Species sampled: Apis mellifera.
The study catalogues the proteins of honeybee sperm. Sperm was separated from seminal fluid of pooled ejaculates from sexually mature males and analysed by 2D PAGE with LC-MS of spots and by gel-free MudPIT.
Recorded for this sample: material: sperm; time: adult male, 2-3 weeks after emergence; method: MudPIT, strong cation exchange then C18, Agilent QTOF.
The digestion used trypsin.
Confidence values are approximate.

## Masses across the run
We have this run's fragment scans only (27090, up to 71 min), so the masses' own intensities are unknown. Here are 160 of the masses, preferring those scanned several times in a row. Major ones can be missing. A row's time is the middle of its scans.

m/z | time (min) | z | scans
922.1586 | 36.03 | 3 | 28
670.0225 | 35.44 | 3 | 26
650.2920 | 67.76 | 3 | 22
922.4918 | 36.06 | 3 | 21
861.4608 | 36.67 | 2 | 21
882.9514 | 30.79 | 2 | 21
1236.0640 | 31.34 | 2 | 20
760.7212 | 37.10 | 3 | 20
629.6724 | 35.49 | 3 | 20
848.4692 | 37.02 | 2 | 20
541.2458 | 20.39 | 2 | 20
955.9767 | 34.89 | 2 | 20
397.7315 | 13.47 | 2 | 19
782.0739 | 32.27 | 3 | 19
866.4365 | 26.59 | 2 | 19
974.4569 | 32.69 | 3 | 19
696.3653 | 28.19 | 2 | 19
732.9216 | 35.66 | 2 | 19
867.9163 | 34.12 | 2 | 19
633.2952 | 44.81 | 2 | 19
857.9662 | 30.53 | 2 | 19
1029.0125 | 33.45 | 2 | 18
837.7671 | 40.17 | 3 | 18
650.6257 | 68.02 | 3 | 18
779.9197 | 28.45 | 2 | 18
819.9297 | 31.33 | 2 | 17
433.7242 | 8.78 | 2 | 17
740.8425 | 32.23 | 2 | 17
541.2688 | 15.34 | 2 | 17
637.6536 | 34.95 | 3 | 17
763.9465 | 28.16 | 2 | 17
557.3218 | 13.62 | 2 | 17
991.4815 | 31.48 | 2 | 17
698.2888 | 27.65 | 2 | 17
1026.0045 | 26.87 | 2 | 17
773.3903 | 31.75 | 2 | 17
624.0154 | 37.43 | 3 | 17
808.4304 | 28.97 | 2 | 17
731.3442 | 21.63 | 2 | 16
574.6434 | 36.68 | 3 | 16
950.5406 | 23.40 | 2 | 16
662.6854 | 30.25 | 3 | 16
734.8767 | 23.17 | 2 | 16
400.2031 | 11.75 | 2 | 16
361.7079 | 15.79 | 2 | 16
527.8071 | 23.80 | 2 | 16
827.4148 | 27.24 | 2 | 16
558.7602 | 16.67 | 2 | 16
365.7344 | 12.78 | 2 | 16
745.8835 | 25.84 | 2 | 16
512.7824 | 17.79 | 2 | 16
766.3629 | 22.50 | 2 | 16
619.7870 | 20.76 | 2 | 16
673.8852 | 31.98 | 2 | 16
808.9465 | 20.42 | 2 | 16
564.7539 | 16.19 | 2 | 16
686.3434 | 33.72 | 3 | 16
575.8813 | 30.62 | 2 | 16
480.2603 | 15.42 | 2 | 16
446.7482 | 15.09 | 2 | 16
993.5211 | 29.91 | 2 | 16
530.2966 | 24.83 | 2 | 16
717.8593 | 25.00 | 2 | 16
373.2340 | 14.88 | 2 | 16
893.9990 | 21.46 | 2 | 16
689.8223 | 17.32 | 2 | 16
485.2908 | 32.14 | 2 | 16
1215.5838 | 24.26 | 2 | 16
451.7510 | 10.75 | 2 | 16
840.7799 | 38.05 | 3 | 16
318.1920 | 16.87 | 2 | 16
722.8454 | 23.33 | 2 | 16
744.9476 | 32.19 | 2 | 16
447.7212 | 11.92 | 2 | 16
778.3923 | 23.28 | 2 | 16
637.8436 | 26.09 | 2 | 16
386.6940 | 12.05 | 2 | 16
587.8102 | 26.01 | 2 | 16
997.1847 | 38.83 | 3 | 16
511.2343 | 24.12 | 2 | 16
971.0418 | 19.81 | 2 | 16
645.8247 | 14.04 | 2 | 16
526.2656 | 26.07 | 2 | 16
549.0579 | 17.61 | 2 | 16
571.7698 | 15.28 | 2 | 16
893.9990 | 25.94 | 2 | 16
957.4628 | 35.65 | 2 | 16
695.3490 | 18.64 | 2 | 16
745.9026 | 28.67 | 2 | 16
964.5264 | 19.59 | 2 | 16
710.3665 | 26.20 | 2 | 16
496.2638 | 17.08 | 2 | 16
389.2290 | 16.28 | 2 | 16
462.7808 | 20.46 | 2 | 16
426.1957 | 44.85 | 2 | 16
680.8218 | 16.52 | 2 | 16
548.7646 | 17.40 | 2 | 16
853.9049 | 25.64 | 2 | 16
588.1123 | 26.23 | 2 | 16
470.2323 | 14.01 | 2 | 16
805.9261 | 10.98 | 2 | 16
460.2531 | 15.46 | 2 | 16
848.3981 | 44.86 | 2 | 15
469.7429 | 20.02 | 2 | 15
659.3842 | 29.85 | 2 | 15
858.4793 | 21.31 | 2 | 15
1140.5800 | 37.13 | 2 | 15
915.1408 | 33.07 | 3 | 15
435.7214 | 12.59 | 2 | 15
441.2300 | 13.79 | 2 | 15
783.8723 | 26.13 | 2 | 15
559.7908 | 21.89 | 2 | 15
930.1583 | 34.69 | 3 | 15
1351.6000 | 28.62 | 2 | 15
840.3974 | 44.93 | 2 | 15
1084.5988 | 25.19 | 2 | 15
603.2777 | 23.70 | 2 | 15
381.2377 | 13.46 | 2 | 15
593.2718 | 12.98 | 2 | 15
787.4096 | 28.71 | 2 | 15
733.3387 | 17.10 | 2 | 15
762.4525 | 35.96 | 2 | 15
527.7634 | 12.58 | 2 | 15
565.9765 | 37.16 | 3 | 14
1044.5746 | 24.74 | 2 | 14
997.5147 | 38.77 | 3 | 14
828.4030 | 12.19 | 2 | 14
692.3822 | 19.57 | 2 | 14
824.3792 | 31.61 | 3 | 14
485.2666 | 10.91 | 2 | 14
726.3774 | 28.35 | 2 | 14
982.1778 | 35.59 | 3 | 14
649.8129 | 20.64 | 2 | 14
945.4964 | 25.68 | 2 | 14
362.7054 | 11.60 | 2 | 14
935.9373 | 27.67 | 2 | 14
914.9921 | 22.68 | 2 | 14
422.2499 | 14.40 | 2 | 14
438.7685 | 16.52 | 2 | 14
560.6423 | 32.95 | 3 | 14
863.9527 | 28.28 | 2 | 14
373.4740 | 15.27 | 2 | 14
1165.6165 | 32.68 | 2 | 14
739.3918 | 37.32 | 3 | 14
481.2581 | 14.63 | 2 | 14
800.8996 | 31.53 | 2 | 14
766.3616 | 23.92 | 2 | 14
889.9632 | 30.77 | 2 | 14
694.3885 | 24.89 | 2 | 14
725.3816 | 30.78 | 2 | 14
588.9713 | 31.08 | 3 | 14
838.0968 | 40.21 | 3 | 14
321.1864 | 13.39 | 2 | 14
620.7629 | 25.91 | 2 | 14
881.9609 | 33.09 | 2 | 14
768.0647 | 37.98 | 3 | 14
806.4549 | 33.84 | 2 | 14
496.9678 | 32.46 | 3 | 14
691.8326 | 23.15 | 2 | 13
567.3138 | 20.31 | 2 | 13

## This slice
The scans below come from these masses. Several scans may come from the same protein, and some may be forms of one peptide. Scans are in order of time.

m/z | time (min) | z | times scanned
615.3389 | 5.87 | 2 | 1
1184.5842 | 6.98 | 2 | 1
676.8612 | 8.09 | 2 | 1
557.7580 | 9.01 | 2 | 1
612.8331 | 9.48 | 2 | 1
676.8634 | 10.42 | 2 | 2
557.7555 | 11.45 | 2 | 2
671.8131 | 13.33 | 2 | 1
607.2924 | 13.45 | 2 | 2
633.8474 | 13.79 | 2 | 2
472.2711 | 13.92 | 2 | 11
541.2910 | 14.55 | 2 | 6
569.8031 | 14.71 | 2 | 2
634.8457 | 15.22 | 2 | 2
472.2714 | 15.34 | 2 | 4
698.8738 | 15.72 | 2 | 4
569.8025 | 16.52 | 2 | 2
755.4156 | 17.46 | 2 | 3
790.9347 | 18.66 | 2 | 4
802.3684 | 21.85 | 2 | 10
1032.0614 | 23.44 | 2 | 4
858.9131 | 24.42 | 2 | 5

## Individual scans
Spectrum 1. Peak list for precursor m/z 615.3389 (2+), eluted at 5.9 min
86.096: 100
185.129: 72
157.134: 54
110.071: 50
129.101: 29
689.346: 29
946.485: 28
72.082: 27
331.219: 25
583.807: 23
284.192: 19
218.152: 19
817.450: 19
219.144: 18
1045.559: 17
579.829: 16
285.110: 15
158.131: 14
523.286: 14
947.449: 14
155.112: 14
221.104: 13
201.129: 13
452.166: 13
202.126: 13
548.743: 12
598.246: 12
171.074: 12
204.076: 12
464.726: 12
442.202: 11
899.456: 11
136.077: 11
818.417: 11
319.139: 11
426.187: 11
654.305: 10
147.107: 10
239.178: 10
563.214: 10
Proposed peptide: AIVEKENDLAK
Assignment confidence: 99%
Peak identities: y2 at 218.152 | y6 at 689.346 | y7 at 817.450 | y8 at 946.485 | y9 at 1045.559 | y9++ at 523.286 | y10++ at 579.829 | b2 at 185.129 | b3 at 284.192 | b8 at 899.456 | y1-H2O at 129.101 | y2-NH3 at 201.129 | a2 at 157.134 | imm. V at 72.082 | imm. L/I at 86.096

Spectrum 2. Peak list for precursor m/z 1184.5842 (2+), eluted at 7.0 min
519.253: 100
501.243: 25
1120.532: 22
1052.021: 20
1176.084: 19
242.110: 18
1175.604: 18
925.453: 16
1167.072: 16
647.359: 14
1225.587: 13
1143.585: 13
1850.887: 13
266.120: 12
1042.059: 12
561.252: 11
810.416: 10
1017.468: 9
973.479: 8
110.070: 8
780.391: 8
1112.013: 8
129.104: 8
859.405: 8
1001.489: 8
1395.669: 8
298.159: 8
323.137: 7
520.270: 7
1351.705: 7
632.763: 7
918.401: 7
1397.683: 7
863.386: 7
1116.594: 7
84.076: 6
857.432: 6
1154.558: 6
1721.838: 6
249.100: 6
Proposed peptide: HQTGHNSGVVHAGIYYKPGSMK
Assignment confidence: 99%
Peak identities: y5 at 519.253 | y6 at 647.359 | y7 at 810.416 | y8 at 973.479 | y10 at 1143.585 | y12 at 1351.705 | y19++ at 1001.489 | y20++ at 1052.021 | b2 at 266.120 | b5 at 561.252 | b9 at 918.401 | b10 at 1017.468 | b11 at 1154.558 | b12 at 1225.587 | b14 at 1395.669 | b16 at 1721.838 | b17++ at 925.453 | y1-H2O at 129.104 | y5-H2O at 501.243 | b2-NH3 at 249.100 | parent-H2O++ at 1175.604 | parent-NH3++ at 1176.084 | int(PGS) at 242.110 | imm. H at 110.070

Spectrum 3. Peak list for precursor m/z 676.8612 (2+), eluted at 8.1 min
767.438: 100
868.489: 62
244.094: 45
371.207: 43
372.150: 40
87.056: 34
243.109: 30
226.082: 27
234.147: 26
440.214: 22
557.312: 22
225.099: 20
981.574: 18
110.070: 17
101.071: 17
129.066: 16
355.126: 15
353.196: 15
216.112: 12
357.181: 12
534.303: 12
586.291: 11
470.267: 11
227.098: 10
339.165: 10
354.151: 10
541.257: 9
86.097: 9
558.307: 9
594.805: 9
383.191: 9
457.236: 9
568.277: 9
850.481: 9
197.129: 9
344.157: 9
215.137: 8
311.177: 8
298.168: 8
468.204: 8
Proposed peptide: GANELTPISVHSK
Assignment confidence: 99%
Peak identities: y2 at 234.147 | y3 at 371.207 | y4 at 470.267 | y5 at 557.312 | y7 at 767.438 | y8 at 868.489 | y9 at 981.574 | b2 at 129.066 | b3 at 243.109 | b4 at 372.150 | b6 at 586.291 | y3-H2O at 353.196 | y8-H2O at 850.481 | b3-H2O at 225.099 | b3-NH3 at 226.082 | b4-H2O at 354.151 | b4-NH3 at 355.126 | b5-NH3 at 468.204 | b6-H2O at 568.277 | b12-H2O++ at 594.805 | a2 at 101.071 | a4 at 344.157 | int(LT-H2O) at 197.129 | int(LT) at 215.137 | int(NE) at 244.094 | int(NEL-H2O) at 339.165 | int(NEL) at 357.181 | int(PISVH) at 534.303 | imm. L/I at 86.097 | imm. N at 87.056 | imm. H at 110.070 | y5 13C at 558.307

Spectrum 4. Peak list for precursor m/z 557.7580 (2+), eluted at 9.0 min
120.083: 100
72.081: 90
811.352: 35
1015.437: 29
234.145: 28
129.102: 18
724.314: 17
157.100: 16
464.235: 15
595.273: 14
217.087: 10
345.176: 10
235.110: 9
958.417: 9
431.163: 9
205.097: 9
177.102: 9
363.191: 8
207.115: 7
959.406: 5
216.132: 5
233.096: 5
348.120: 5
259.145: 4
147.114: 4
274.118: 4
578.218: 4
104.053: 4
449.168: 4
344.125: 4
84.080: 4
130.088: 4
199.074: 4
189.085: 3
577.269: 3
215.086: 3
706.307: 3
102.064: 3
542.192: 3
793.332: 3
Proposed peptide: VGFSEMTESK
Assignment confidence: 99%
Peak identities: y1 at 147.114 | y2 at 234.145 | y3 at 363.191 | y4 at 464.235 | y5 at 595.273 | y6 at 724.314 | y7 at 811.352 | y8 at 958.417 | y9 at 1015.437 | b2 at 157.100 | y1-NH3 at 130.088 | y2-H2O at 216.132 | y3-H2O at 345.176 | y5-H2O at 577.269 | y6-H2O at 706.307 | y7-H2O at 793.332 | a2 at 129.102 | int(GF-CO) at 177.102 | int(GF) at 205.097 | int(FS-CO) at 207.115 | int(MT-H2O) at 215.086 | int(MT) at 233.096 | int(FS) at 235.110 | int(SEM) at 348.120 | int(SEMT) at 449.168 | imm. V at 72.081 | imm. K-NH3 at 84.080 | imm. M at 104.053 | imm. F at 120.083 | y8 13C at 959.406

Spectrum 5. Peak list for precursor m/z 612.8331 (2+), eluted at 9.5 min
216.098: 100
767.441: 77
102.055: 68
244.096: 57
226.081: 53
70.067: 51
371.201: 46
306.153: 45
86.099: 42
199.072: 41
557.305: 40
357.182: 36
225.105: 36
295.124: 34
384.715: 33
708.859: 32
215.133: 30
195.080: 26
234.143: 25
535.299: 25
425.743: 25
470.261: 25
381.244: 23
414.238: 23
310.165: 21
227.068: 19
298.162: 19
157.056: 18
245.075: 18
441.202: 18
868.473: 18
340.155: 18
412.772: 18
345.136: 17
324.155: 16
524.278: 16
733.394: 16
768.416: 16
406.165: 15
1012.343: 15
Relative to scan 3, this peptide measures about 128.06 Da lighter. Shared peaks include scan 3's y2, y3, y4, y5, y7 and y8. Shifted by that mass: scan 3's b4 to 244.096 (b2 here).
Proposed peptide: NELTPISVHSK
Assignment confidence: 99%
Peak identities: y2 at 234.143 | y3 at 371.201 | y4 at 470.261 | y5 at 557.305 | y7 at 767.441 | y8 at 868.473 | b2 at 244.096 | b3 at 357.182 | y8-H2O++ at 425.743 | b2-H2O at 226.081 | b2-NH3 at 227.068 | b3-NH3 at 340.155 | b4-NH3 at 441.202 | a2 at 216.098 | imm. P at 70.067 | imm. L/I at 86.099 | imm. E at 102.055

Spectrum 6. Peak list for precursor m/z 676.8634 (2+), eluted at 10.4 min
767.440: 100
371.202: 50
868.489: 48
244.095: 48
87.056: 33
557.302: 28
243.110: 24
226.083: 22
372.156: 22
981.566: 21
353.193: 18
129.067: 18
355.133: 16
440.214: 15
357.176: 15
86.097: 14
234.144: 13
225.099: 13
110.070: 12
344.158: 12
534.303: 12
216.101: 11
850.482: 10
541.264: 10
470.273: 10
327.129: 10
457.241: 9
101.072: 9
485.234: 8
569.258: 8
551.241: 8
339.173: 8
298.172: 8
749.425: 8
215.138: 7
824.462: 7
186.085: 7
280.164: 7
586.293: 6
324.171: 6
The same precursor as scan 3, but 2 min later. Recurring here: that scan's b6, y2, y3, y4, y5, y7, y8 and y9.
Proposed peptide: GANELTPISVHSK
Assignment confidence: 99%
Peak identities: y2 at 234.144 | y3 at 371.202 | y4 at 470.273 | y5 at 557.302 | y7 at 767.440 | y8 at 868.489 | y9 at 981.566 | b2 at 129.067 | b3 at 243.110 | b4 at 372.156 | b5 at 485.234 | b6 at 586.293 | y3-H2O at 353.193 | y7-H2O at 749.425 | y8-H2O at 850.482 | b3-H2O at 225.099 | b3-NH3 at 226.083 | b6-NH3 at 569.258 | a2 at 101.072 | a4 at 344.158 | a5 at 457.241 | int(AN) at 186.085 | int(LT) at 215.138 | int(NE-CO) at 216.101 | int(NE) at 244.095 | int(PIS-H2O) at 280.164 | int(PIS) at 298.172 | int(SVH) at 324.171 | int(NEL) at 357.176 | int(PISVH) at 534.303 | imm. L/I at 86.097 | imm. N at 87.056 | imm. H at 110.070

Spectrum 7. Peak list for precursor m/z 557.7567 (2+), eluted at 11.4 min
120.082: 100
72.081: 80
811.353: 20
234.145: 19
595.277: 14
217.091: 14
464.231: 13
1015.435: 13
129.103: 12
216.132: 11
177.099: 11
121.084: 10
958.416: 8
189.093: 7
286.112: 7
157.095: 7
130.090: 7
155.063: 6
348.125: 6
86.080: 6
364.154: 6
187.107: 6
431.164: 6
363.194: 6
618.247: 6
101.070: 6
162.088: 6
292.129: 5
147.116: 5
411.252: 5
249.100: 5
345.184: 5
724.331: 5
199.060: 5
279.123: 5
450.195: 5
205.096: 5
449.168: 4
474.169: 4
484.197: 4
Same precursor as scan 4, but 2 min later. Shared peaks include scan 4's y2, y3, y4, y5, y6, y7, y8 and y9.
Proposed peptide: VGFSEMTESK
Assignment confidence: 99%
Peak identities: y1 at 147.116 | y2 at 234.145 | y3 at 363.194 | y4 at 464.231 | y5 at 595.277 | y6 at 724.331 | y7 at 811.353 | y8 at 958.416 | y9 at 1015.435 | b2 at 157.095 | y1-NH3 at 130.090 | y2-H2O at 216.132 | y3-H2O at 345.184 | a2 at 129.103 | int(GF-CO) at 177.099 | int(GF) at 205.096 | int(GFS) at 292.129 | int(SEM) at 348.125 | int(FSE) at 364.154 | int(SEMT) at 449.168 | imm. V at 72.081 | imm. F at 120.082 | imm. F 13C at 121.084

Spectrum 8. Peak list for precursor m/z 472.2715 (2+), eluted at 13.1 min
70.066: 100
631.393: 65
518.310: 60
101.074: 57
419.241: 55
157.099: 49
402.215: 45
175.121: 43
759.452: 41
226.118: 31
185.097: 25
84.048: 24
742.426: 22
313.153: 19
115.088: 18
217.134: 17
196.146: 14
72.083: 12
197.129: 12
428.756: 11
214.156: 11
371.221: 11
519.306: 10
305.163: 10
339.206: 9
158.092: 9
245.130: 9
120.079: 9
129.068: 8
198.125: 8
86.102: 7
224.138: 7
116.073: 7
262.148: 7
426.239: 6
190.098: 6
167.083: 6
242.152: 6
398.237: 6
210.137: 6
Proposed peptide: SPQIVPFR
Assignment confidence: 99%
Peak identities: y1 at 175.121 | y3 at 419.241 | y4 at 518.310 | y5 at 631.393 | y6 at 759.452 | y7++ at 428.756 | b2 at 185.097 | b3 at 313.153 | b4 at 426.239 | y1-NH3 at 158.092 | y2-NH3 at 305.163 | y3-NH3 at 402.215 | y6-NH3 at 742.426 | b2-H2O at 167.083 | a2 at 157.099 | a4 at 398.237 | int(VP) at 197.129 | int(PQ-CO) at 198.125 | int(QI-CO) at 214.156 | int(PF-CO) at 217.134 | int(PQ) at 226.118 | int(QI) at 242.152 | int(PF) at 245.130 | int(PQI) at 339.206 | imm. P at 70.066 | imm. V at 72.083 | imm. Q-NH3 at 84.048 | imm. Q at 101.074 | imm. F at 120.079 | y4 13C at 519.306

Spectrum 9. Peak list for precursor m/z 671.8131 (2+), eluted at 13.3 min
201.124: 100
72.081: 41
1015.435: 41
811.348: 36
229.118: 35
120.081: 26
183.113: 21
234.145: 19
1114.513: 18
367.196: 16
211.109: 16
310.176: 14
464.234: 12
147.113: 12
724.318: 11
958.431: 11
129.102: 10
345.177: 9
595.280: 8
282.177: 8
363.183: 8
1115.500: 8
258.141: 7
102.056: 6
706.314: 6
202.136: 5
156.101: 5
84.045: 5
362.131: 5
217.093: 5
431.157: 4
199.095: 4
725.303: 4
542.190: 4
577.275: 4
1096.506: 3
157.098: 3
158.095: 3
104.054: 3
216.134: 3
Compared with scan 4, the neutral mass is about 228.11 Da heavier. The peaks in common include scan 4's y2, y3, y4, y5, y6, y7, y8 and y9.
Proposed peptide: EVVGFSEMTESK
Assignment confidence: 99%
Peak identities: y1 at 147.113 | y2 at 234.145 | y3 at 363.183 | y4 at 464.234 | y5 at 595.280 | y6 at 724.318 | y7 at 811.348 | y8 at 958.431 | y9 at 1015.435 | y10 at 1114.513 | b2 at 229.118 | y1-H2O at 129.102 | y2-H2O at 216.134 | y3-H2O at 345.177 | y5-H2O at 577.275 | y6-H2O at 706.314 | y10-H2O at 1096.506 | b2-H2O at 211.109 | b3-H2O at 310.176 | b4-H2O at 367.196 | a1 at 102.056 | a2 at 201.124 | int(VG) at 157.098 | imm. V at 72.081 | imm. E-H2O at 84.045 | imm. M at 104.054 | imm. F at 120.081 | y10 13C at 1115.500

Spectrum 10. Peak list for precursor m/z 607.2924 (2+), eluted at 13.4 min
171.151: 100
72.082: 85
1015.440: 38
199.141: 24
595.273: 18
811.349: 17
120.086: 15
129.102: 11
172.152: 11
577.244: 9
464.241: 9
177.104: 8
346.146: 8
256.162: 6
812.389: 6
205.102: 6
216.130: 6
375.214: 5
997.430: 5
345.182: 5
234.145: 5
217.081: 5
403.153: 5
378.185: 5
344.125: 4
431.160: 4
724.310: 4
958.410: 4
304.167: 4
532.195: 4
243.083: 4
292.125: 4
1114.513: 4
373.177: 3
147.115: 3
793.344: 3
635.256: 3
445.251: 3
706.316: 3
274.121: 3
Compared with scan 4, the neutral mass is about 99.07 Da heavier. The peaks in common include that scan's y1, y2, y4, y5, y6, y7, y8 and y9. Moved by the same mass: that scan's b2 to 256.162 (b3 here).
Proposed peptide: VVGFSEMTESK
Assignment confidence: 99%
Peak identities: y1 at 147.115 | y2 at 234.145 | y4 at 464.241 | y5 at 595.273 | y6 at 724.310 | y7 at 811.349 | y8 at 958.410 | y9 at 1015.440 | y10 at 1114.513 | b2 at 199.141 | b3 at 256.162 | y1-H2O at 129.102 | y2-H2O at 216.130 | y3-H2O at 345.182 | y5-H2O at 577.244 | y6-H2O at 706.316 | y7-H2O at 793.344 | y9-H2O at 997.430 | a2 at 171.151 | int(SE) at 217.081 | int(GFS-H2O) at 274.121 | int(GFS) at 292.125 | int(VGF) at 304.167 | imm. V at 72.082 | a2 13C at 172.152

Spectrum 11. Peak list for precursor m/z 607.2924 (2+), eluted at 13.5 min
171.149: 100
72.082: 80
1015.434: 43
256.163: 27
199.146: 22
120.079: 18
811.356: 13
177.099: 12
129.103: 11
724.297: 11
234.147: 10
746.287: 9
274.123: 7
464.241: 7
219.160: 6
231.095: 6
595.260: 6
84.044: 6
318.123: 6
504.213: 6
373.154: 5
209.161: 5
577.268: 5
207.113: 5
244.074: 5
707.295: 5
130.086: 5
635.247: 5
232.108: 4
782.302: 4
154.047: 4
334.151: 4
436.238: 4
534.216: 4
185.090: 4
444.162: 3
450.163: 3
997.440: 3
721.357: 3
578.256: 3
The same precursor as scan 10 and at about the same time. The peaks in common include that scan's b2, b3, y2, y4, y5, y6, y7 and y9.
Proposed peptide: VVGFSEMTESK
Assignment confidence: 99%
Peak identities: y2 at 234.147 | y4 at 464.241 | y5 at 595.260 | y6 at 724.297 | y7 at 811.356 | y9 at 1015.434 | b2 at 199.146 | b3 at 256.163 | y1-H2O at 129.103 | y1-NH3 at 130.086 | y5-H2O at 577.268 | y5-NH3 at 578.256 | y6-NH3 at 707.295 | y9-H2O at 997.440 | a2 at 171.149 | int(TE) at 231.095 | imm. V at 72.082 | imm. E-H2O at 84.044 | imm. F at 120.079

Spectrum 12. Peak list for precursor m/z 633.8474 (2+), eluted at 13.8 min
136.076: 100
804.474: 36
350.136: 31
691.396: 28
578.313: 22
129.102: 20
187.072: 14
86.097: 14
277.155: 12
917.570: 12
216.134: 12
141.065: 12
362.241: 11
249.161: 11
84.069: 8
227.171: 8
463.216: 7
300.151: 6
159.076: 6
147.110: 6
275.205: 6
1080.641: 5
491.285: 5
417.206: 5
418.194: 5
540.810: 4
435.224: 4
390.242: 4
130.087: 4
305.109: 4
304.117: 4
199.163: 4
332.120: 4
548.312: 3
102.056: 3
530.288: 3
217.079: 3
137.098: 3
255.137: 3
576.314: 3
Proposed peptide: GEYLLLSESKK
Assignment confidence: 99%
Peak identities: y1 at 147.110 | y2 at 275.205 | y3 at 362.241 | y4 at 491.285 | y5 at 578.313 | y6 at 691.396 | y7 at 804.474 | y8 at 917.570 | y9 at 1080.641 | y9++ at 540.810 | b2 at 187.072 | b3 at 350.136 | b4 at 463.216 | b5 at 576.314 | y1-H2O at 129.102 | y1-NH3 at 130.087 | b3-H2O at 332.120 | a2 at 159.076 | a4 at 435.224 | a5 at 548.312 | int(SK) at 216.134 | int(SE) at 217.079 | int(LL) at 227.171 | int(YL-CO) at 249.161 | int(YL) at 277.155 | int(SES) at 304.117 | int(YLL) at 390.242 | imm. L/I at 86.097 | imm. E at 102.056 | imm. Y at 136.076

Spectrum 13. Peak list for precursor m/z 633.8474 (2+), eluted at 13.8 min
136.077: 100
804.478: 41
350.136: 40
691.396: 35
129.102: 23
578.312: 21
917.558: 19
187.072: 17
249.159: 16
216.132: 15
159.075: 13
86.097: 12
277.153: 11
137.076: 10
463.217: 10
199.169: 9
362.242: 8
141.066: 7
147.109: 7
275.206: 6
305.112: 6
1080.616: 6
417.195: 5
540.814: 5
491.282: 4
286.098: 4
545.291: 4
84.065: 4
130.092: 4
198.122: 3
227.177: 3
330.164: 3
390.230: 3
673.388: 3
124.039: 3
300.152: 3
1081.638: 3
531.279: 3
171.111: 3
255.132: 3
Same precursor as scan 12 and at about the same time. Recurring here: that scan's y3, y4, y5, y6, y7, y8, y9 and y9++.
Proposed peptide: GEYLLLSESKK
Assignment confidence: 99%
Peak identities: y1 at 147.109 | y2 at 275.206 | y3 at 362.242 | y4 at 491.282 | y5 at 578.312 | y6 at 691.396 | y7 at 804.478 | y8 at 917.558 | y9 at 1080.616 | y9++ at 540.814 | b2 at 187.072 | b3 at 350.136 | b4 at 463.217 | y1-H2O at 129.102 | y6-H2O at 673.388 | a2 at 159.075 | int(SK-H2O) at 198.122 | int(SK) at 216.132 | int(LL) at 227.177 | int(YL-CO) at 249.159 | int(YL) at 277.153 | int(LSE) at 330.164 | int(LSES) at 417.195 | imm. L/I at 86.097 | imm. Y at 136.077

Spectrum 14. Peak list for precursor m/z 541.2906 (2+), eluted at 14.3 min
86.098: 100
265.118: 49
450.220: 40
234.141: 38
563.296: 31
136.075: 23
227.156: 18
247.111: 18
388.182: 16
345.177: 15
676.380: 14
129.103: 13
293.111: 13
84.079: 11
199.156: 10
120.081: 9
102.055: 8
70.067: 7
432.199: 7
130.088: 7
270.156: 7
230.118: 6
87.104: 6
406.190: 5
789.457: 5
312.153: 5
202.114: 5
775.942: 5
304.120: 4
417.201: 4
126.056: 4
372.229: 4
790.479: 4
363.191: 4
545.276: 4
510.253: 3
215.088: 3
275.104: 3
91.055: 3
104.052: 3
Proposed peptide: EYLLLSESK
Assignment confidence: 99%
Peak identities: y2 at 234.141 | y3 at 363.191 | y4 at 450.220 | y5 at 563.296 | y6 at 676.380 | y7 at 789.457 | b2 at 293.111 | b3 at 406.190 | y1-H2O at 129.103 | y1-NH3 at 130.088 | y3-H2O at 345.177 | y4-H2O at 432.199 | y5-H2O at 545.276 | b2-H2O at 275.104 | b3-H2O at 388.182 | a1 at 102.055 | a2 at 265.118 | imm. K-NH3 at 84.079 | imm. L/I at 86.098 | imm. Y at 136.075

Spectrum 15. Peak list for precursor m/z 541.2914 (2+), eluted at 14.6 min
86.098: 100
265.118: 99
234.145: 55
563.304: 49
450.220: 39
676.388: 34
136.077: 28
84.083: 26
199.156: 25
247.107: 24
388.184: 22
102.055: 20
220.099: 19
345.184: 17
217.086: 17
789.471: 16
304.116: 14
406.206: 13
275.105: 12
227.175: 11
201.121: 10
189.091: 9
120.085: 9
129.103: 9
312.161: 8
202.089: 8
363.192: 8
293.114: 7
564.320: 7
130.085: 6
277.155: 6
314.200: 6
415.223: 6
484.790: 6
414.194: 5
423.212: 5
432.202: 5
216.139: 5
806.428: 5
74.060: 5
The same precursor as scan 14 and at about the same time. Shared peaks include scan 14's b2, y2, y3, y4, y5, y6 and y7.
Proposed peptide: EYLLLSESK
Assignment confidence: 99%
Peak identities: y2 at 234.145 | y3 at 363.192 | y4 at 450.220 | y5 at 563.304 | y6 at 676.388 | y7 at 789.471 | b2 at 293.114 | y1-H2O at 129.103 | y1-NH3 at 130.085 | y2-H2O at 216.139 | b2-H2O at 275.105 | b3-H2O at 388.184 | a1 at 102.055 | a2 at 265.118 | int(SE-CO) at 189.091 | int(LS) at 201.121 | int(SE) at 217.086 | int(LL) at 227.175 | int(YL) at 277.155 | int(SES) at 304.116 | imm. K-NH3 at 84.083 | imm. L/I at 86.098 | imm. Y at 136.077

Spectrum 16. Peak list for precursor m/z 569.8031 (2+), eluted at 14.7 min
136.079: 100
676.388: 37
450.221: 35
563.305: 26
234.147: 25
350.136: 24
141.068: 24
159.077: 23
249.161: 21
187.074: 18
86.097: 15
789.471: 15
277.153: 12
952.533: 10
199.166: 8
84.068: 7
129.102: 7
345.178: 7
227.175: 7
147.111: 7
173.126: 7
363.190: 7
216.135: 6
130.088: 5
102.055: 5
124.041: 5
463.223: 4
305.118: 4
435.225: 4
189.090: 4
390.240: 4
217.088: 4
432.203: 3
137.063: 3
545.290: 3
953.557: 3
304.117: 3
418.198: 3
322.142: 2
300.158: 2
Compared with scan 15, the neutral mass is about 57.02 Da heavier. Shared peaks include that scan's y2, y3, y4, y5, y6 and y7. Shifted by that mass: that scan's b2 to 350.136 (b3 here).
Proposed peptide: GEYLLLSESK
Assignment confidence: 99%
Peak identities: y1 at 147.111 | y2 at 234.147 | y3 at 363.190 | y4 at 450.221 | y5 at 563.305 | y6 at 676.388 | y7 at 789.471 | y8 at 952.533 | b2 at 187.074 | b3 at 350.136 | b4 at 463.223 | y1-H2O at 129.102 | y1-NH3 at 130.088 | y2-H2O at 216.135 | y3-H2O at 345.178 | y4-H2O at 432.203 | y5-H2O at 545.290 | a2 at 159.077 | a3 at 322.142 | a4 at 435.225 | int(LL) at 227.175 | int(YL-CO) at 249.161 | int(YL) at 277.153 | int(SES) at 304.117 | int(YLL) at 390.240 | imm. L/I at 86.097 | imm. E at 102.055 | imm. Y at 136.079

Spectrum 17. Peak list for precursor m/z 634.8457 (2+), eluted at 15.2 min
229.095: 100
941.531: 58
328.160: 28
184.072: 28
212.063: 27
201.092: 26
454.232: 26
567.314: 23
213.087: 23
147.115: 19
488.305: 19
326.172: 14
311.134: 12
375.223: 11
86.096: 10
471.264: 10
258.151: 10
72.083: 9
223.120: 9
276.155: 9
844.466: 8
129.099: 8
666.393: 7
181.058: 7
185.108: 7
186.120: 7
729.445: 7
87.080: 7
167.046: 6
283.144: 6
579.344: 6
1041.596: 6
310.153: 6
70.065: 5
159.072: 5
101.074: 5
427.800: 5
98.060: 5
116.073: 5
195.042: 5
Proposed peptide: NNVPDIQIVEK
Assignment confidence: 99%
Peak identities: y1 at 147.115 | y2 at 276.155 | y3 at 375.223 | y4 at 488.305 | y6 at 729.445 | y7 at 844.466 | y8 at 941.531 | y8++ at 471.264 | b2 at 229.095 | b3 at 328.160 | y1-H2O at 129.099 | y2-H2O at 258.151 | b2-NH3 at 212.063 | b3-H2O at 310.153 | b3-NH3 at 311.134 | a2 at 201.092 | int(PD) at 213.087 | int(PDI) at 326.172 | int(PDIQ) at 454.232 | int(PDIQI) at 567.314 | imm. P at 70.065 | imm. V at 72.083 | imm. L/I at 86.096 | imm. Q at 101.074

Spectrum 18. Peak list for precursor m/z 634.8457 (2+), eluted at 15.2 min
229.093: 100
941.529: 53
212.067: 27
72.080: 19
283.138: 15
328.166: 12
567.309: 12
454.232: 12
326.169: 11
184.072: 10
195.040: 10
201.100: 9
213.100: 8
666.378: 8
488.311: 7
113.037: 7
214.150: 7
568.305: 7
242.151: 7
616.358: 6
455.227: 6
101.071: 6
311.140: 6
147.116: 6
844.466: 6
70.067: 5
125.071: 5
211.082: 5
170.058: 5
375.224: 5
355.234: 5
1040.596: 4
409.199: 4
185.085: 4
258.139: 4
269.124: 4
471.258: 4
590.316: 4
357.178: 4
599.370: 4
The same precursor as scan 17 and at about the same time. Shared peaks include scan 17's b2, b3, y1, y3, y4, y7, y8 and y8++.
Proposed peptide: NNVPDIQIVEK
Assignment confidence: 99%
Peak identities: y1 at 147.116 | y3 at 375.224 | y4 at 488.311 | y5 at 616.358 | y7 at 844.466 | y8 at 941.529 | y8++ at 471.258 | y9 at 1040.596 | b2 at 229.093 | b3 at 328.166 | y2-H2O at 258.139 | b2-H2O at 211.082 | b2-NH3 at 212.067 | b3-NH3 at 311.140 | a2 at 201.100 | int(IQ) at 242.151 | int(PDI) at 326.169 | int(IQI) at 355.234 | int(DIQ) at 357.178 | int(PDIQ) at 454.232 | int(PDIQI) at 567.309 | int(PDIQIV) at 666.378 | imm. P at 70.067 | imm. V at 72.080 | imm. Q at 101.071 | int(PDIQ) 13C at 455.227 | int(PDIQI) 13C at 568.305

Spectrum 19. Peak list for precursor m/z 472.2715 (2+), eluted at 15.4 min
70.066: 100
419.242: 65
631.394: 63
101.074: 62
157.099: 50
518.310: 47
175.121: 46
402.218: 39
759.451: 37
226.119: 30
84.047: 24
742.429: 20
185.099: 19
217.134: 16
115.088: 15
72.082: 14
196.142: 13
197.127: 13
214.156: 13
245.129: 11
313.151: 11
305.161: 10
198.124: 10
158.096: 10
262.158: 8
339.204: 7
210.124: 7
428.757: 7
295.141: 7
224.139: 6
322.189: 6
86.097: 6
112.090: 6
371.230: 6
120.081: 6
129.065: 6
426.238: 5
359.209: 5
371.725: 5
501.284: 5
The same precursor as scan 8, but 2 min later. The peaks in common include scan 8's b3, b4, y1, y3, y4, y5, y6 and y7++.
Proposed peptide: SPQIVPFR
Assignment confidence: 99%
Peak identities: y1 at 175.121 | y2 at 322.189 | y3 at 419.242 | y4 at 518.310 | y5 at 631.394 | y6 at 759.451 | y7++ at 428.757 | b3 at 313.151 | b4 at 426.238 | y1-NH3 at 158.096 | y2-NH3 at 305.161 | y3-NH3 at 402.218 | y4-NH3 at 501.284 | y6-NH3 at 742.429 | b3-H2O at 295.141 | a2 at 157.099 | int(VP) at 197.127 | int(PQ-CO) at 198.124 | int(PF-CO) at 217.134 | int(PQ) at 226.119 | int(PF) at 245.129 | int(PQI) at 339.204 | imm. P at 70.066 | imm. V at 72.082 | imm. Q-NH3 at 84.047 | imm. L/I at 86.097 | imm. Q at 101.074 | imm. R-NH3 at 112.090 | imm. F at 120.081

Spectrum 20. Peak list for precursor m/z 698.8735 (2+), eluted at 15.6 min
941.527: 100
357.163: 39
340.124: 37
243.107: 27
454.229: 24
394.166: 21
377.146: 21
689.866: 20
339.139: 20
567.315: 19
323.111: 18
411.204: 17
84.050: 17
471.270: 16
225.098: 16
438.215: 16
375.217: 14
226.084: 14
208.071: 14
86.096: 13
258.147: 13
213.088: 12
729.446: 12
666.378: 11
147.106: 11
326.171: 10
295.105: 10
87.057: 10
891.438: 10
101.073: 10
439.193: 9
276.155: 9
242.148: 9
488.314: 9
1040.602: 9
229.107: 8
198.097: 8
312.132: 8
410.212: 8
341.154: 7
Against scan 17, the neutral mass is about 128.06 Da heavier. The peaks in common include scan 17's y2, y3, y4, y6, y8 and y8++.
Proposed peptide: QNNVPDIQIVEK
Assignment confidence: 99%
Peak identities: y2 at 276.155 | y3 at 375.217 | y4 at 488.314 | y6 at 729.446 | y8 at 941.527 | y8++ at 471.270 | y9 at 1040.602 | b2 at 243.107 | b3 at 357.163 | y2-H2O at 258.147 | b2-H2O at 225.098 | b2-NH3 at 226.084 | b3-H2O at 339.139 | b3-NH3 at 340.124 | b4-H2O at 438.215 | b4-NH3 at 439.193 | b8-H2O at 891.438 | a1 at 101.073 | parent-H2O++ at 689.866 | int(PD) at 213.088 | int(IQ) at 242.148 | int(PDI) at 326.171 | int(PDIQ) at 454.229 | int(PDIQI) at 567.315 | int(PDIQIV) at 666.378 | imm. L/I at 86.096 | imm. N at 87.057

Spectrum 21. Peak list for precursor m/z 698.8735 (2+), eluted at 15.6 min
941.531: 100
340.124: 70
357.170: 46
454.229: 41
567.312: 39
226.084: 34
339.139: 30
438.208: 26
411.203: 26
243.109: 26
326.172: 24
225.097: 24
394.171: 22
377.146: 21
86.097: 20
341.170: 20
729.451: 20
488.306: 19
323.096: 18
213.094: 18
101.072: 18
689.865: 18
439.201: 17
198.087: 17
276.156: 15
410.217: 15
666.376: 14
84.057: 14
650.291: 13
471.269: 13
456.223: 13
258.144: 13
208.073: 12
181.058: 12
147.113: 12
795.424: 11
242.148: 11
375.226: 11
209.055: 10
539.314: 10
Same precursor as scan 20 and at about the same time. Recurring here: scan 20's b2, y2, y3, y4, y6, y8 and y8++.
Proposed peptide: QNNVPDIQIVEK
Assignment confidence: 99%
Peak identities: y1 at 147.113 | y2 at 276.156 | y3 at 375.226 | y4 at 488.306 | y6 at 729.451 | y8 at 941.531 | y8++ at 471.269 | b2 at 243.109 | b4 at 456.223 | y2-H2O at 258.144 | b2-H2O at 225.097 | b2-NH3 at 226.084 | b3-H2O at 339.139 | b3-NH3 at 340.124 | b4-H2O at 438.208 | b6-H2O at 650.291 | a1 at 101.072 | parent-H2O++ at 689.865 | int(IQ) at 242.148 | int(PDI) at 326.172 | int(PDIQ) at 454.229 | int(PDIQI) at 567.312 | int(PDIQIV) at 666.376 | imm. L/I at 86.097

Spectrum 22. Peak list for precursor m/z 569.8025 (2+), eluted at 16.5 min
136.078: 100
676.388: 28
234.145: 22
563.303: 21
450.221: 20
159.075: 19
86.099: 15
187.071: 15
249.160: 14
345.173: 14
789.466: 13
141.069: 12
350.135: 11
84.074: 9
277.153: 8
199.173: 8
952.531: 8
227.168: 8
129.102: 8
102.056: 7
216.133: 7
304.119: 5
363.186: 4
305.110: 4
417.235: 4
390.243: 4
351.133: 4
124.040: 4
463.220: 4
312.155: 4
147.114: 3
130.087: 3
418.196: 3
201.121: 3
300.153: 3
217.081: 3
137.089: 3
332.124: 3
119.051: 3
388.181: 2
Same precursor as scan 16, but 2 min later. Recurring here: scan 16's y1, y2, y3, y4, y5, y6, y7 and y8.
Proposed peptide: GEYLLLSESK
Assignment confidence: 99%
Peak identities: y1 at 147.114 | y2 at 234.145 | y3 at 363.186 | y4 at 450.221 | y5 at 563.303 | y6 at 676.388 | y7 at 789.466 | y8 at 952.531 | b2 at 187.071 | b3 at 350.135 | b4 at 463.220 | y1-H2O at 129.102 | y1-NH3 at 130.087 | y2-H2O at 216.133 | y3-H2O at 345.173 | b3-H2O at 332.124 | a2 at 159.075 | int(LS) at 201.121 | int(SE) at 217.081 | int(YL-CO) at 249.160 | int(YL) at 277.153 | int(SES) at 304.119 | int(YLL) at 390.243 | imm. L/I at 86.099 | imm. E at 102.056 | imm. Y at 136.078 | b3 13C at 351.133

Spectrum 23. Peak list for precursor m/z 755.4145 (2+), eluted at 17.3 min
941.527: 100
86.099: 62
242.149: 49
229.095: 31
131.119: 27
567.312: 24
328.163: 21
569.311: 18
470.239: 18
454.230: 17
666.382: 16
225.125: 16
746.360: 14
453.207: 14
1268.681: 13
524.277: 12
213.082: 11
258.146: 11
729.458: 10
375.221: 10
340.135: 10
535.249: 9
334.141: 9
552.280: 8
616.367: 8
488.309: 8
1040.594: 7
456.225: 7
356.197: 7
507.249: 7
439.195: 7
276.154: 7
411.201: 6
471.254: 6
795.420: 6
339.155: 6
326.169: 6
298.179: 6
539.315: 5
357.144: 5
Against scan 20, the neutral mass is about 113.08 Da heavier. Recurring here: that scan's y2, y3, y4, y6, y8 and y9. Moved by the same mass: scan 20's b2 to 356.197 (b3 here), b3 to 470.239 (b4 here).
Proposed peptide: LQNNVPDIQIVEK
Assignment confidence: 99%
Peak identities: y2 at 276.154 | y3 at 375.221 | y4 at 488.309 | y5 at 616.367 | y6 at 729.458 | y8 at 941.527 | y8++ at 471.254 | y9 at 1040.594 | y11 at 1268.681 | b2 at 242.149 | b3 at 356.197 | b4 at 470.239 | b5 at 569.311 | b6 at 666.382 | y2-H2O at 258.146 | b2-NH3 at 225.125 | b3-NH3 at 339.155 | b4-NH3 at 453.207 | b5-NH3 at 552.280 | int(PD) at 213.082 | int(NN) at 229.095 | int(PDI) at 326.169 | int(NNV) at 328.163 | int(PDIQ) at 454.230 | int(QNNV) at 456.225 | int(PDIQI) at 567.312 | imm. L/I at 86.099

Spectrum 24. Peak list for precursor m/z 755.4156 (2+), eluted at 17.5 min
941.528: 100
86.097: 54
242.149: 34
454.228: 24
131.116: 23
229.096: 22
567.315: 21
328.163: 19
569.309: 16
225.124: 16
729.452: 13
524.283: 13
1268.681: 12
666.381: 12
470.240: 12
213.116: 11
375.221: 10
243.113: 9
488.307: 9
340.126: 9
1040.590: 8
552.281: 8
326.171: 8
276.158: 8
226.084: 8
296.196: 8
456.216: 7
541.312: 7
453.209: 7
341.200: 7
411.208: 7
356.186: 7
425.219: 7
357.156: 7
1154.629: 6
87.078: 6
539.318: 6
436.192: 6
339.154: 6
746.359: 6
Same precursor as scan 23 and at about the same time. Recurring here: that scan's b6, y2, y3, y4, y6, y8, y9 and y11.
Proposed peptide: LQNNVPDIQIVEK
Assignment confidence: 99%
Peak identities: y2 at 276.158 | y3 at 375.221 | y4 at 488.307 | y6 at 729.452 | y8 at 941.528 | y9 at 1040.590 | y10 at 1154.629 | y11 at 1268.681 | b2 at 242.149 | b3 at 356.186 | b4 at 470.240 | b5 at 569.309 | b6 at 666.381 | b2-NH3 at 225.124 | b3-NH3 at 339.154 | b4-NH3 at 453.209 | b5-NH3 at 552.281 | a5 at 541.312 | int(NN) at 229.096 | int(PDI) at 326.171 | int(NNV) at 328.163 | int(QNN) at 357.156 | int(NNVP) at 425.219 | int(PDIQ) at 454.228 | int(QNNV) at 456.216 | int(PDIQI) at 567.315 | imm. L/I at 86.097

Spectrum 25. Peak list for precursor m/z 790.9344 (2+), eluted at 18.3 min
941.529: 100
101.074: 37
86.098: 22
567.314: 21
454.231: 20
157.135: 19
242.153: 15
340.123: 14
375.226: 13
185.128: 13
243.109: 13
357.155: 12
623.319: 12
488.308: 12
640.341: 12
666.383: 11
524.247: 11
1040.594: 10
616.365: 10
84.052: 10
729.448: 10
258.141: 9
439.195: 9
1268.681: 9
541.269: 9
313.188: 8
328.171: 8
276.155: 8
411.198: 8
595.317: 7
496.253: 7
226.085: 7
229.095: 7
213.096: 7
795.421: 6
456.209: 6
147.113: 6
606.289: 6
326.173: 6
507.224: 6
Relative to scan 24, the neutral mass is about 71.04 Da heavier. Recurring here: that scan's y2, y3, y4, y6, y8, y9 and y11. Moved by the same mass: scan 24's b2 to 313.188 (b3 here), b4 to 541.269 (b5 here), b5 to 640.341 (b6 here).
Proposed peptide: ALQNNVPDIQIVEK
Assignment confidence: 99%
Peak identities: y1 at 147.113 | y2 at 276.155 | y3 at 375.226 | y4 at 488.308 | y5 at 616.365 | y6 at 729.448 | y8 at 941.529 | y9 at 1040.594 | y11 at 1268.681 | b2 at 185.128 | b3 at 313.188 | b5 at 541.269 | b6 at 640.341 | y2-H2O at 258.141 | b5-NH3 at 524.247 | b6-NH3 at 623.319 | a2 at 157.135 | int(NN) at 229.095 | int(LQ) at 242.153 | int(QN) at 243.109 | int(PDI) at 326.173 | int(QNN) at 357.155 | int(PDIQ) at 454.231 | int(PDIQI) at 567.314 | int(PDIQIV) at 666.383 | imm. L/I at 86.098 | imm. Q at 101.074

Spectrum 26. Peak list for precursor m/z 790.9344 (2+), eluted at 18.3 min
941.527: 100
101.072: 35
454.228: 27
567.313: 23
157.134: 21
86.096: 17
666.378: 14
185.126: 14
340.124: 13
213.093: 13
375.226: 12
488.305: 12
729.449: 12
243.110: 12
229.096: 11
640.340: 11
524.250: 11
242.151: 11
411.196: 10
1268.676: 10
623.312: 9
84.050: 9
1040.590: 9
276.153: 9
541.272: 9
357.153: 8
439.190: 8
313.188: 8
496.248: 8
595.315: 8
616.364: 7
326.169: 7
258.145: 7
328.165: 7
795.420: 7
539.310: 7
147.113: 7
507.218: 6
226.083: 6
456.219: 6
Same precursor as scan 25 and at about the same time. Shared peaks include that scan's y2, y3, y4, y5, y6, y8, y9 and y11.
Proposed peptide: ALQNNVPDIQIVEK
Assignment confidence: 99%
Peak identities: y1 at 147.113 | y2 at 276.153 | y3 at 375.226 | y4 at 488.305 | y5 at 616.364 | y6 at 729.449 | y8 at 941.527 | y9 at 1040.590 | y11 at 1268.676 | b2 at 185.126 | b3 at 313.188 | b5 at 541.272 | b6 at 640.340 | y2-H2O at 258.145 | b5-NH3 at 524.250 | b6-NH3 at 623.312 | a2 at 157.134 | int(NN) at 229.096 | int(LQ) at 242.151 | int(QN) at 243.110 | int(PDI) at 326.169 | int(NNV) at 328.165 | int(QNN) at 357.153 | int(PDIQ) at 454.228 | int(QNNV) at 456.219 | int(PDIQI) at 567.313 | int(PDIQIV) at 666.378 | imm. L/I at 86.096 | imm. Q at 101.072

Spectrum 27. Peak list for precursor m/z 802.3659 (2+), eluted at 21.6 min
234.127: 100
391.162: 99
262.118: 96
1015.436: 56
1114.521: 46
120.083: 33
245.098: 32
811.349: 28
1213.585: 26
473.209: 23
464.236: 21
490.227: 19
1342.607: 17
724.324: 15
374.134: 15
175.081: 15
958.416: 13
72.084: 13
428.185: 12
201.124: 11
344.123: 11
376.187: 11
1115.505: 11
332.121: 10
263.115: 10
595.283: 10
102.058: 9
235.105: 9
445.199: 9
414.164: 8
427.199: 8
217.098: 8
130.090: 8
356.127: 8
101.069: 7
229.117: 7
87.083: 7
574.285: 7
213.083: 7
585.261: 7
Against scan 9, this peptide measures about 261.11 Da heavier. Shared peaks include that scan's y4, y5, y6, y7, y8, y9 and y10. Shifted by that mass: scan 9's b2 to 490.227 (b4 here).
Proposed peptide: NFEVVGFSEMTESK
Assignment confidence: 99%
Peak identities: y4 at 464.236 | y5 at 595.283 | y6 at 724.324 | y7 at 811.349 | y8 at 958.416 | y9 at 1015.436 | y10 at 1114.521 | y11 at 1213.585 | y12 at 1342.607 | b2 at 262.118 | b3 at 391.162 | b4 at 490.227 | y1-NH3 at 130.090 | b2-NH3 at 245.098 | b3-NH3 at 374.134 | b4-NH3 at 473.209 | a2 at 234.127 | int(EV-CO) at 201.124 | int(FS-H2O) at 217.098 | int(EV) at 229.117 | int(FS) at 235.105 | int(FEV) at 376.187 | imm. V at 72.084 | imm. E at 102.058 | imm. F at 120.083

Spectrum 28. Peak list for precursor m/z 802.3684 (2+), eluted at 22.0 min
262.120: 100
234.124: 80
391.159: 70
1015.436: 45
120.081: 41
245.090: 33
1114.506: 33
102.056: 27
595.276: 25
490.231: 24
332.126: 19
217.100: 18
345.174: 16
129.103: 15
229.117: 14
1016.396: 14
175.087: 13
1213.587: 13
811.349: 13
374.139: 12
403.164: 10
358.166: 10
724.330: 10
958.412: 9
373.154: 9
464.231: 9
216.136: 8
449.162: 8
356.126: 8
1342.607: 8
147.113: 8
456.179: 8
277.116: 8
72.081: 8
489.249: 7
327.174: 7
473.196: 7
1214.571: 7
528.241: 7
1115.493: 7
Same precursor as scan 27 and at about the same time. The peaks in common include that scan's y5, y6, y7, y8, y9, y10, y11 and y12.
Proposed peptide: NFEVVGFSEMTESK
Assignment confidence: 99%
Peak identities: y1 at 147.113 | y4 at 464.231 | y5 at 595.276 | y6 at 724.330 | y7 at 811.349 | y8 at 958.412 | y9 at 1015.436 | y10 at 1114.506 | y11 at 1213.587 | y12 at 1342.607 | b2 at 262.120 | b3 at 391.159 | b4 at 490.231 | y1-H2O at 129.103 | y2-H2O at 216.136 | y3-H2O at 345.174 | b2-NH3 at 245.090 | b3-H2O at 373.154 | b3-NH3 at 374.139 | b4-NH3 at 473.196 | a2 at 234.124 | int(EV) at 229.117 | int(FE) at 277.116 | int(SEMT) at 449.162 | imm. V at 72.081 | imm. E at 102.056 | imm. F at 120.081 | y10 13C at 1115.493 | y11 13C at 1214.571

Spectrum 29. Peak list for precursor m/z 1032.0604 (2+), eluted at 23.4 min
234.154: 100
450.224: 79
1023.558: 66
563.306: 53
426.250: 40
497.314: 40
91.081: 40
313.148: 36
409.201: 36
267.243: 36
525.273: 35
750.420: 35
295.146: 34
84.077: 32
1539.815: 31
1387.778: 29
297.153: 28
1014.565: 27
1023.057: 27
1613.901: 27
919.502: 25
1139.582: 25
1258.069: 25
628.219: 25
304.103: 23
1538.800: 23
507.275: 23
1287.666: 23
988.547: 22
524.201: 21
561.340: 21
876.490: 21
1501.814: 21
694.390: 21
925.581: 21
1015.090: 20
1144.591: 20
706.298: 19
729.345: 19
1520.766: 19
Against scan 16, this peptide measures about 924.51 Da heavier. Recurring here: scan 16's y2, y4 and y5.
Proposed peptide: SPQIVPFRGEYLLLSESK
Assignment confidence: 90%
Peak identities: y2 at 234.154 | y4 at 450.224 | y5 at 563.306 | y13 at 1538.800 | y17++ at 988.547 | b3 at 313.148 | b4 at 426.250 | b12 at 1387.778 | b12++ at 694.390 | b14 at 1613.901 | y13-H2O at 1520.766 | b3-H2O at 295.146 | b4-NH3 at 409.201 | b5-H2O at 507.275 | parent-H2O++ at 1023.057 | parent-NH3++ at 1023.558 | y13 13C at 1539.815

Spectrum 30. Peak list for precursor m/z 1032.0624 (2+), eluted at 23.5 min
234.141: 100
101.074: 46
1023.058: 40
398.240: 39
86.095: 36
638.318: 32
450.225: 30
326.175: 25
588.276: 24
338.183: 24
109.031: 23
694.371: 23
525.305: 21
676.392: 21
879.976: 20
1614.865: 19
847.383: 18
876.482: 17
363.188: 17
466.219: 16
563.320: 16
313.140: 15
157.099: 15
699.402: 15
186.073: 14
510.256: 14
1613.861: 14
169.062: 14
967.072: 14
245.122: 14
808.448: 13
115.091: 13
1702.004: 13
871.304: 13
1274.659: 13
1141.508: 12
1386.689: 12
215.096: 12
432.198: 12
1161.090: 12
The same precursor as scan 29 and at about the same time. The peaks in common include that scan's b3, y4 and y5.
Proposed peptide: SPQIVPFRGEYLLLSESK
Assignment confidence: 90%
Peak identities: y2 at 234.141 | y3 at 363.188 | y4 at 450.225 | y5 at 563.320 | y6 at 676.392 | b3 at 313.140 | b5 at 525.305 | b11 at 1274.659 | b12++ at 694.371 | b14 at 1613.861 | y4-H2O at 432.198 | a2 at 157.099 | parent-H2O++ at 1023.058 | imm. L/I at 86.095 | imm. Q at 101.074 | b14 13C at 1614.865

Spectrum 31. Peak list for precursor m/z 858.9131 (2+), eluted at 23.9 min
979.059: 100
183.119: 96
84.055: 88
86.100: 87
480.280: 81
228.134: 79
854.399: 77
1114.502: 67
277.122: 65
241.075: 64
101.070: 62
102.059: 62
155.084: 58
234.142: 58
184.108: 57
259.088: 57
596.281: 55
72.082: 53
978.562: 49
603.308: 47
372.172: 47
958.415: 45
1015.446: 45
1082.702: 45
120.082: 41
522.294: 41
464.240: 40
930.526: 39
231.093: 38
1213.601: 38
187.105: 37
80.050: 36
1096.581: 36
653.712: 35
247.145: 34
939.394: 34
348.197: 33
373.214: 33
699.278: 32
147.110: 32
Relative to scan 28, this peptide measures about 113.09 Da heavier. Shared peaks include scan 28's y1, y4, y8, y9, y10 and y11. Moved by the same mass: scan 28's b4 to 603.308 (b5 here).
Proposed peptide: LNFEVVGFSEMTESK
Assignment confidence: 99%
Peak identities: y1 at 147.110 | y2 at 234.142 | y4 at 464.240 | y8 at 958.415 | y9 at 1015.446 | y10 at 1114.502 | y11 at 1213.601 | b2 at 228.134 | b5 at 603.308 | a1 at 86.100 | imm. V at 72.082 | imm. F at 120.082

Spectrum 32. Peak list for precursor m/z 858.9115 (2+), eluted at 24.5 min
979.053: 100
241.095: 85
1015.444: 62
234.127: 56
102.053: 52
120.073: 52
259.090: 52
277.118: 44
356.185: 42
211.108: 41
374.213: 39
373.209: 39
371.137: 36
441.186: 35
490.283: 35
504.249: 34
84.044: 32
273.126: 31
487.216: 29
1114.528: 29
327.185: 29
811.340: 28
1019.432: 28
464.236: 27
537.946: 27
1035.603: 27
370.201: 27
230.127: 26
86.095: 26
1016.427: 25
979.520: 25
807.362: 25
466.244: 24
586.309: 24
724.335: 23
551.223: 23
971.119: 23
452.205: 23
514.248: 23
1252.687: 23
Same precursor as scan 31. The peaks in common include scan 31's y4, y9 and y10.
Proposed peptide: LNFEVVGFSEMTESK
Assignment confidence: 90%
Peak identities: y4 at 464.236 | y6 at 724.335 | y7 at 811.340 | y9 at 1015.444 | y10 at 1114.528 | b4 at 504.249 | b2-NH3 at 211.108 | b4-NH3 at 487.216 | b5-NH3 at 586.309 | imm. E-H2O at 84.044 | imm. L/I at 86.095 | imm. E at 102.053

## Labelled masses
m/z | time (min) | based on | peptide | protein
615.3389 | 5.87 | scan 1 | AIVEKENDLAK | L-2-hydroxyglutarate dehydrogenase, mitochondrial (A0A7M7GZX1)
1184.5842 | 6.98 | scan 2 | HQTGHNSGVVHAGIYYKPGSMK | L-2-hydroxyglutarate dehydrogenase, mitochondrial (A0A7M7GZX1)
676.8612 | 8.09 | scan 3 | GANELTPISVHSK | L-2-hydroxyglutarate dehydrogenase, mitochondrial (A0A7M7GZX1)
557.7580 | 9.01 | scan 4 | VGFSEMTESK | L-2-hydroxyglutarate dehydrogenase, mitochondrial (A0A7M7GZX1)
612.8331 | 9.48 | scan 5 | NELTPISVHSK | L-2-hydroxyglutarate dehydrogenase, mitochondrial (A0A7M7GZX1)
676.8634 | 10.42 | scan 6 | GANELTPISVHSK | L-2-hydroxyglutarate dehydrogenase, mitochondrial (A0A7M7GZX1)
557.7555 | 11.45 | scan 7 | VGFSEMTESK | L-2-hydroxyglutarate dehydrogenase, mitochondrial (A0A7M7GZX1)
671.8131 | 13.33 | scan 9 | EVVGFSEMTESK | L-2-hydroxyglutarate dehydrogenase, mitochondrial (A0A7M7GZX1)
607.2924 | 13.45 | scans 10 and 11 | VVGFSEMTESK | L-2-hydroxyglutarate dehydrogenase, mitochondrial (A0A7M7GZX1)
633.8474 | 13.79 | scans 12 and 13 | GEYLLLSESKK | L-2-hydroxyglutarate dehydrogenase, mitochondrial (A0A7M7GZX1)
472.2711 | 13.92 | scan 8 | SPQIVPFR | L-2-hydroxyglutarate dehydrogenase, mitochondrial (A0A7M7GZX1)
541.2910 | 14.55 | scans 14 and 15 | EYLLLSESK | L-2-hydroxyglutarate dehydrogenase, mitochondrial (A0A7M7GZX1)
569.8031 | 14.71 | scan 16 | GEYLLLSESK | L-2-hydroxyglutarate dehydrogenase, mitochondrial (A0A7M7GZX1)
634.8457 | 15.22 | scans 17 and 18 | NNVPDIQIVEK | L-2-hydroxyglutarate dehydrogenase, mitochondrial (A0A7M7GZX1)
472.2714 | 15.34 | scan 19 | SPQIVPFR | L-2-hydroxyglutarate dehydrogenase, mitochondrial (A0A7M7GZX1)
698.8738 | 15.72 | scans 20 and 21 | QNNVPDIQIVEK | L-2-hydroxyglutarate dehydrogenase, mitochondrial (A0A7M7GZX1)
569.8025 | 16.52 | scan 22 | GEYLLLSESK | L-2-hydroxyglutarate dehydrogenase, mitochondrial (A0A7M7GZX1)
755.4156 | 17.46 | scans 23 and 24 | LQNNVPDIQIVEK | L-2-hydroxyglutarate dehydrogenase, mitochondrial (A0A7M7GZX1)
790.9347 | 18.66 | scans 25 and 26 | ALQNNVPDIQIVEK | L-2-hydroxyglutarate dehydrogenase, mitochondrial (A0A7M7GZX1)
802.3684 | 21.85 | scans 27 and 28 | NFEVVGFSEMTESK | L-2-hydroxyglutarate dehydrogenase, mitochondrial (A0A7M7GZX1)
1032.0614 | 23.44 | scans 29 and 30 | SPQIVPFRGEYLLLSESK | L-2-hydroxyglutarate dehydrogenase, mitochondrial (A0A7M7GZX1)
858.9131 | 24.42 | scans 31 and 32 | LNFEVVGFSEMTESK | L-2-hydroxyglutarate dehydrogenase, mitochondrial (A0A7M7GZX1)

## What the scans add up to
- Scans 1, 2, 3, 4, 5, 6, 7, 8, 9, 10, 11, 12, 13, 14, 15, 16, 17, 18, 19, 20, 21, 22, 23, 24, 25, 26, 27, 28, 29, 30, 31 and 32: 18 peptides of L-2-hydroxyglutarate dehydrogenase, mitochondrial (410999, A0A7M7GZX1). These scans cover residues 72-104, 151-164, 210-237 and 266-284 of its 454 residues.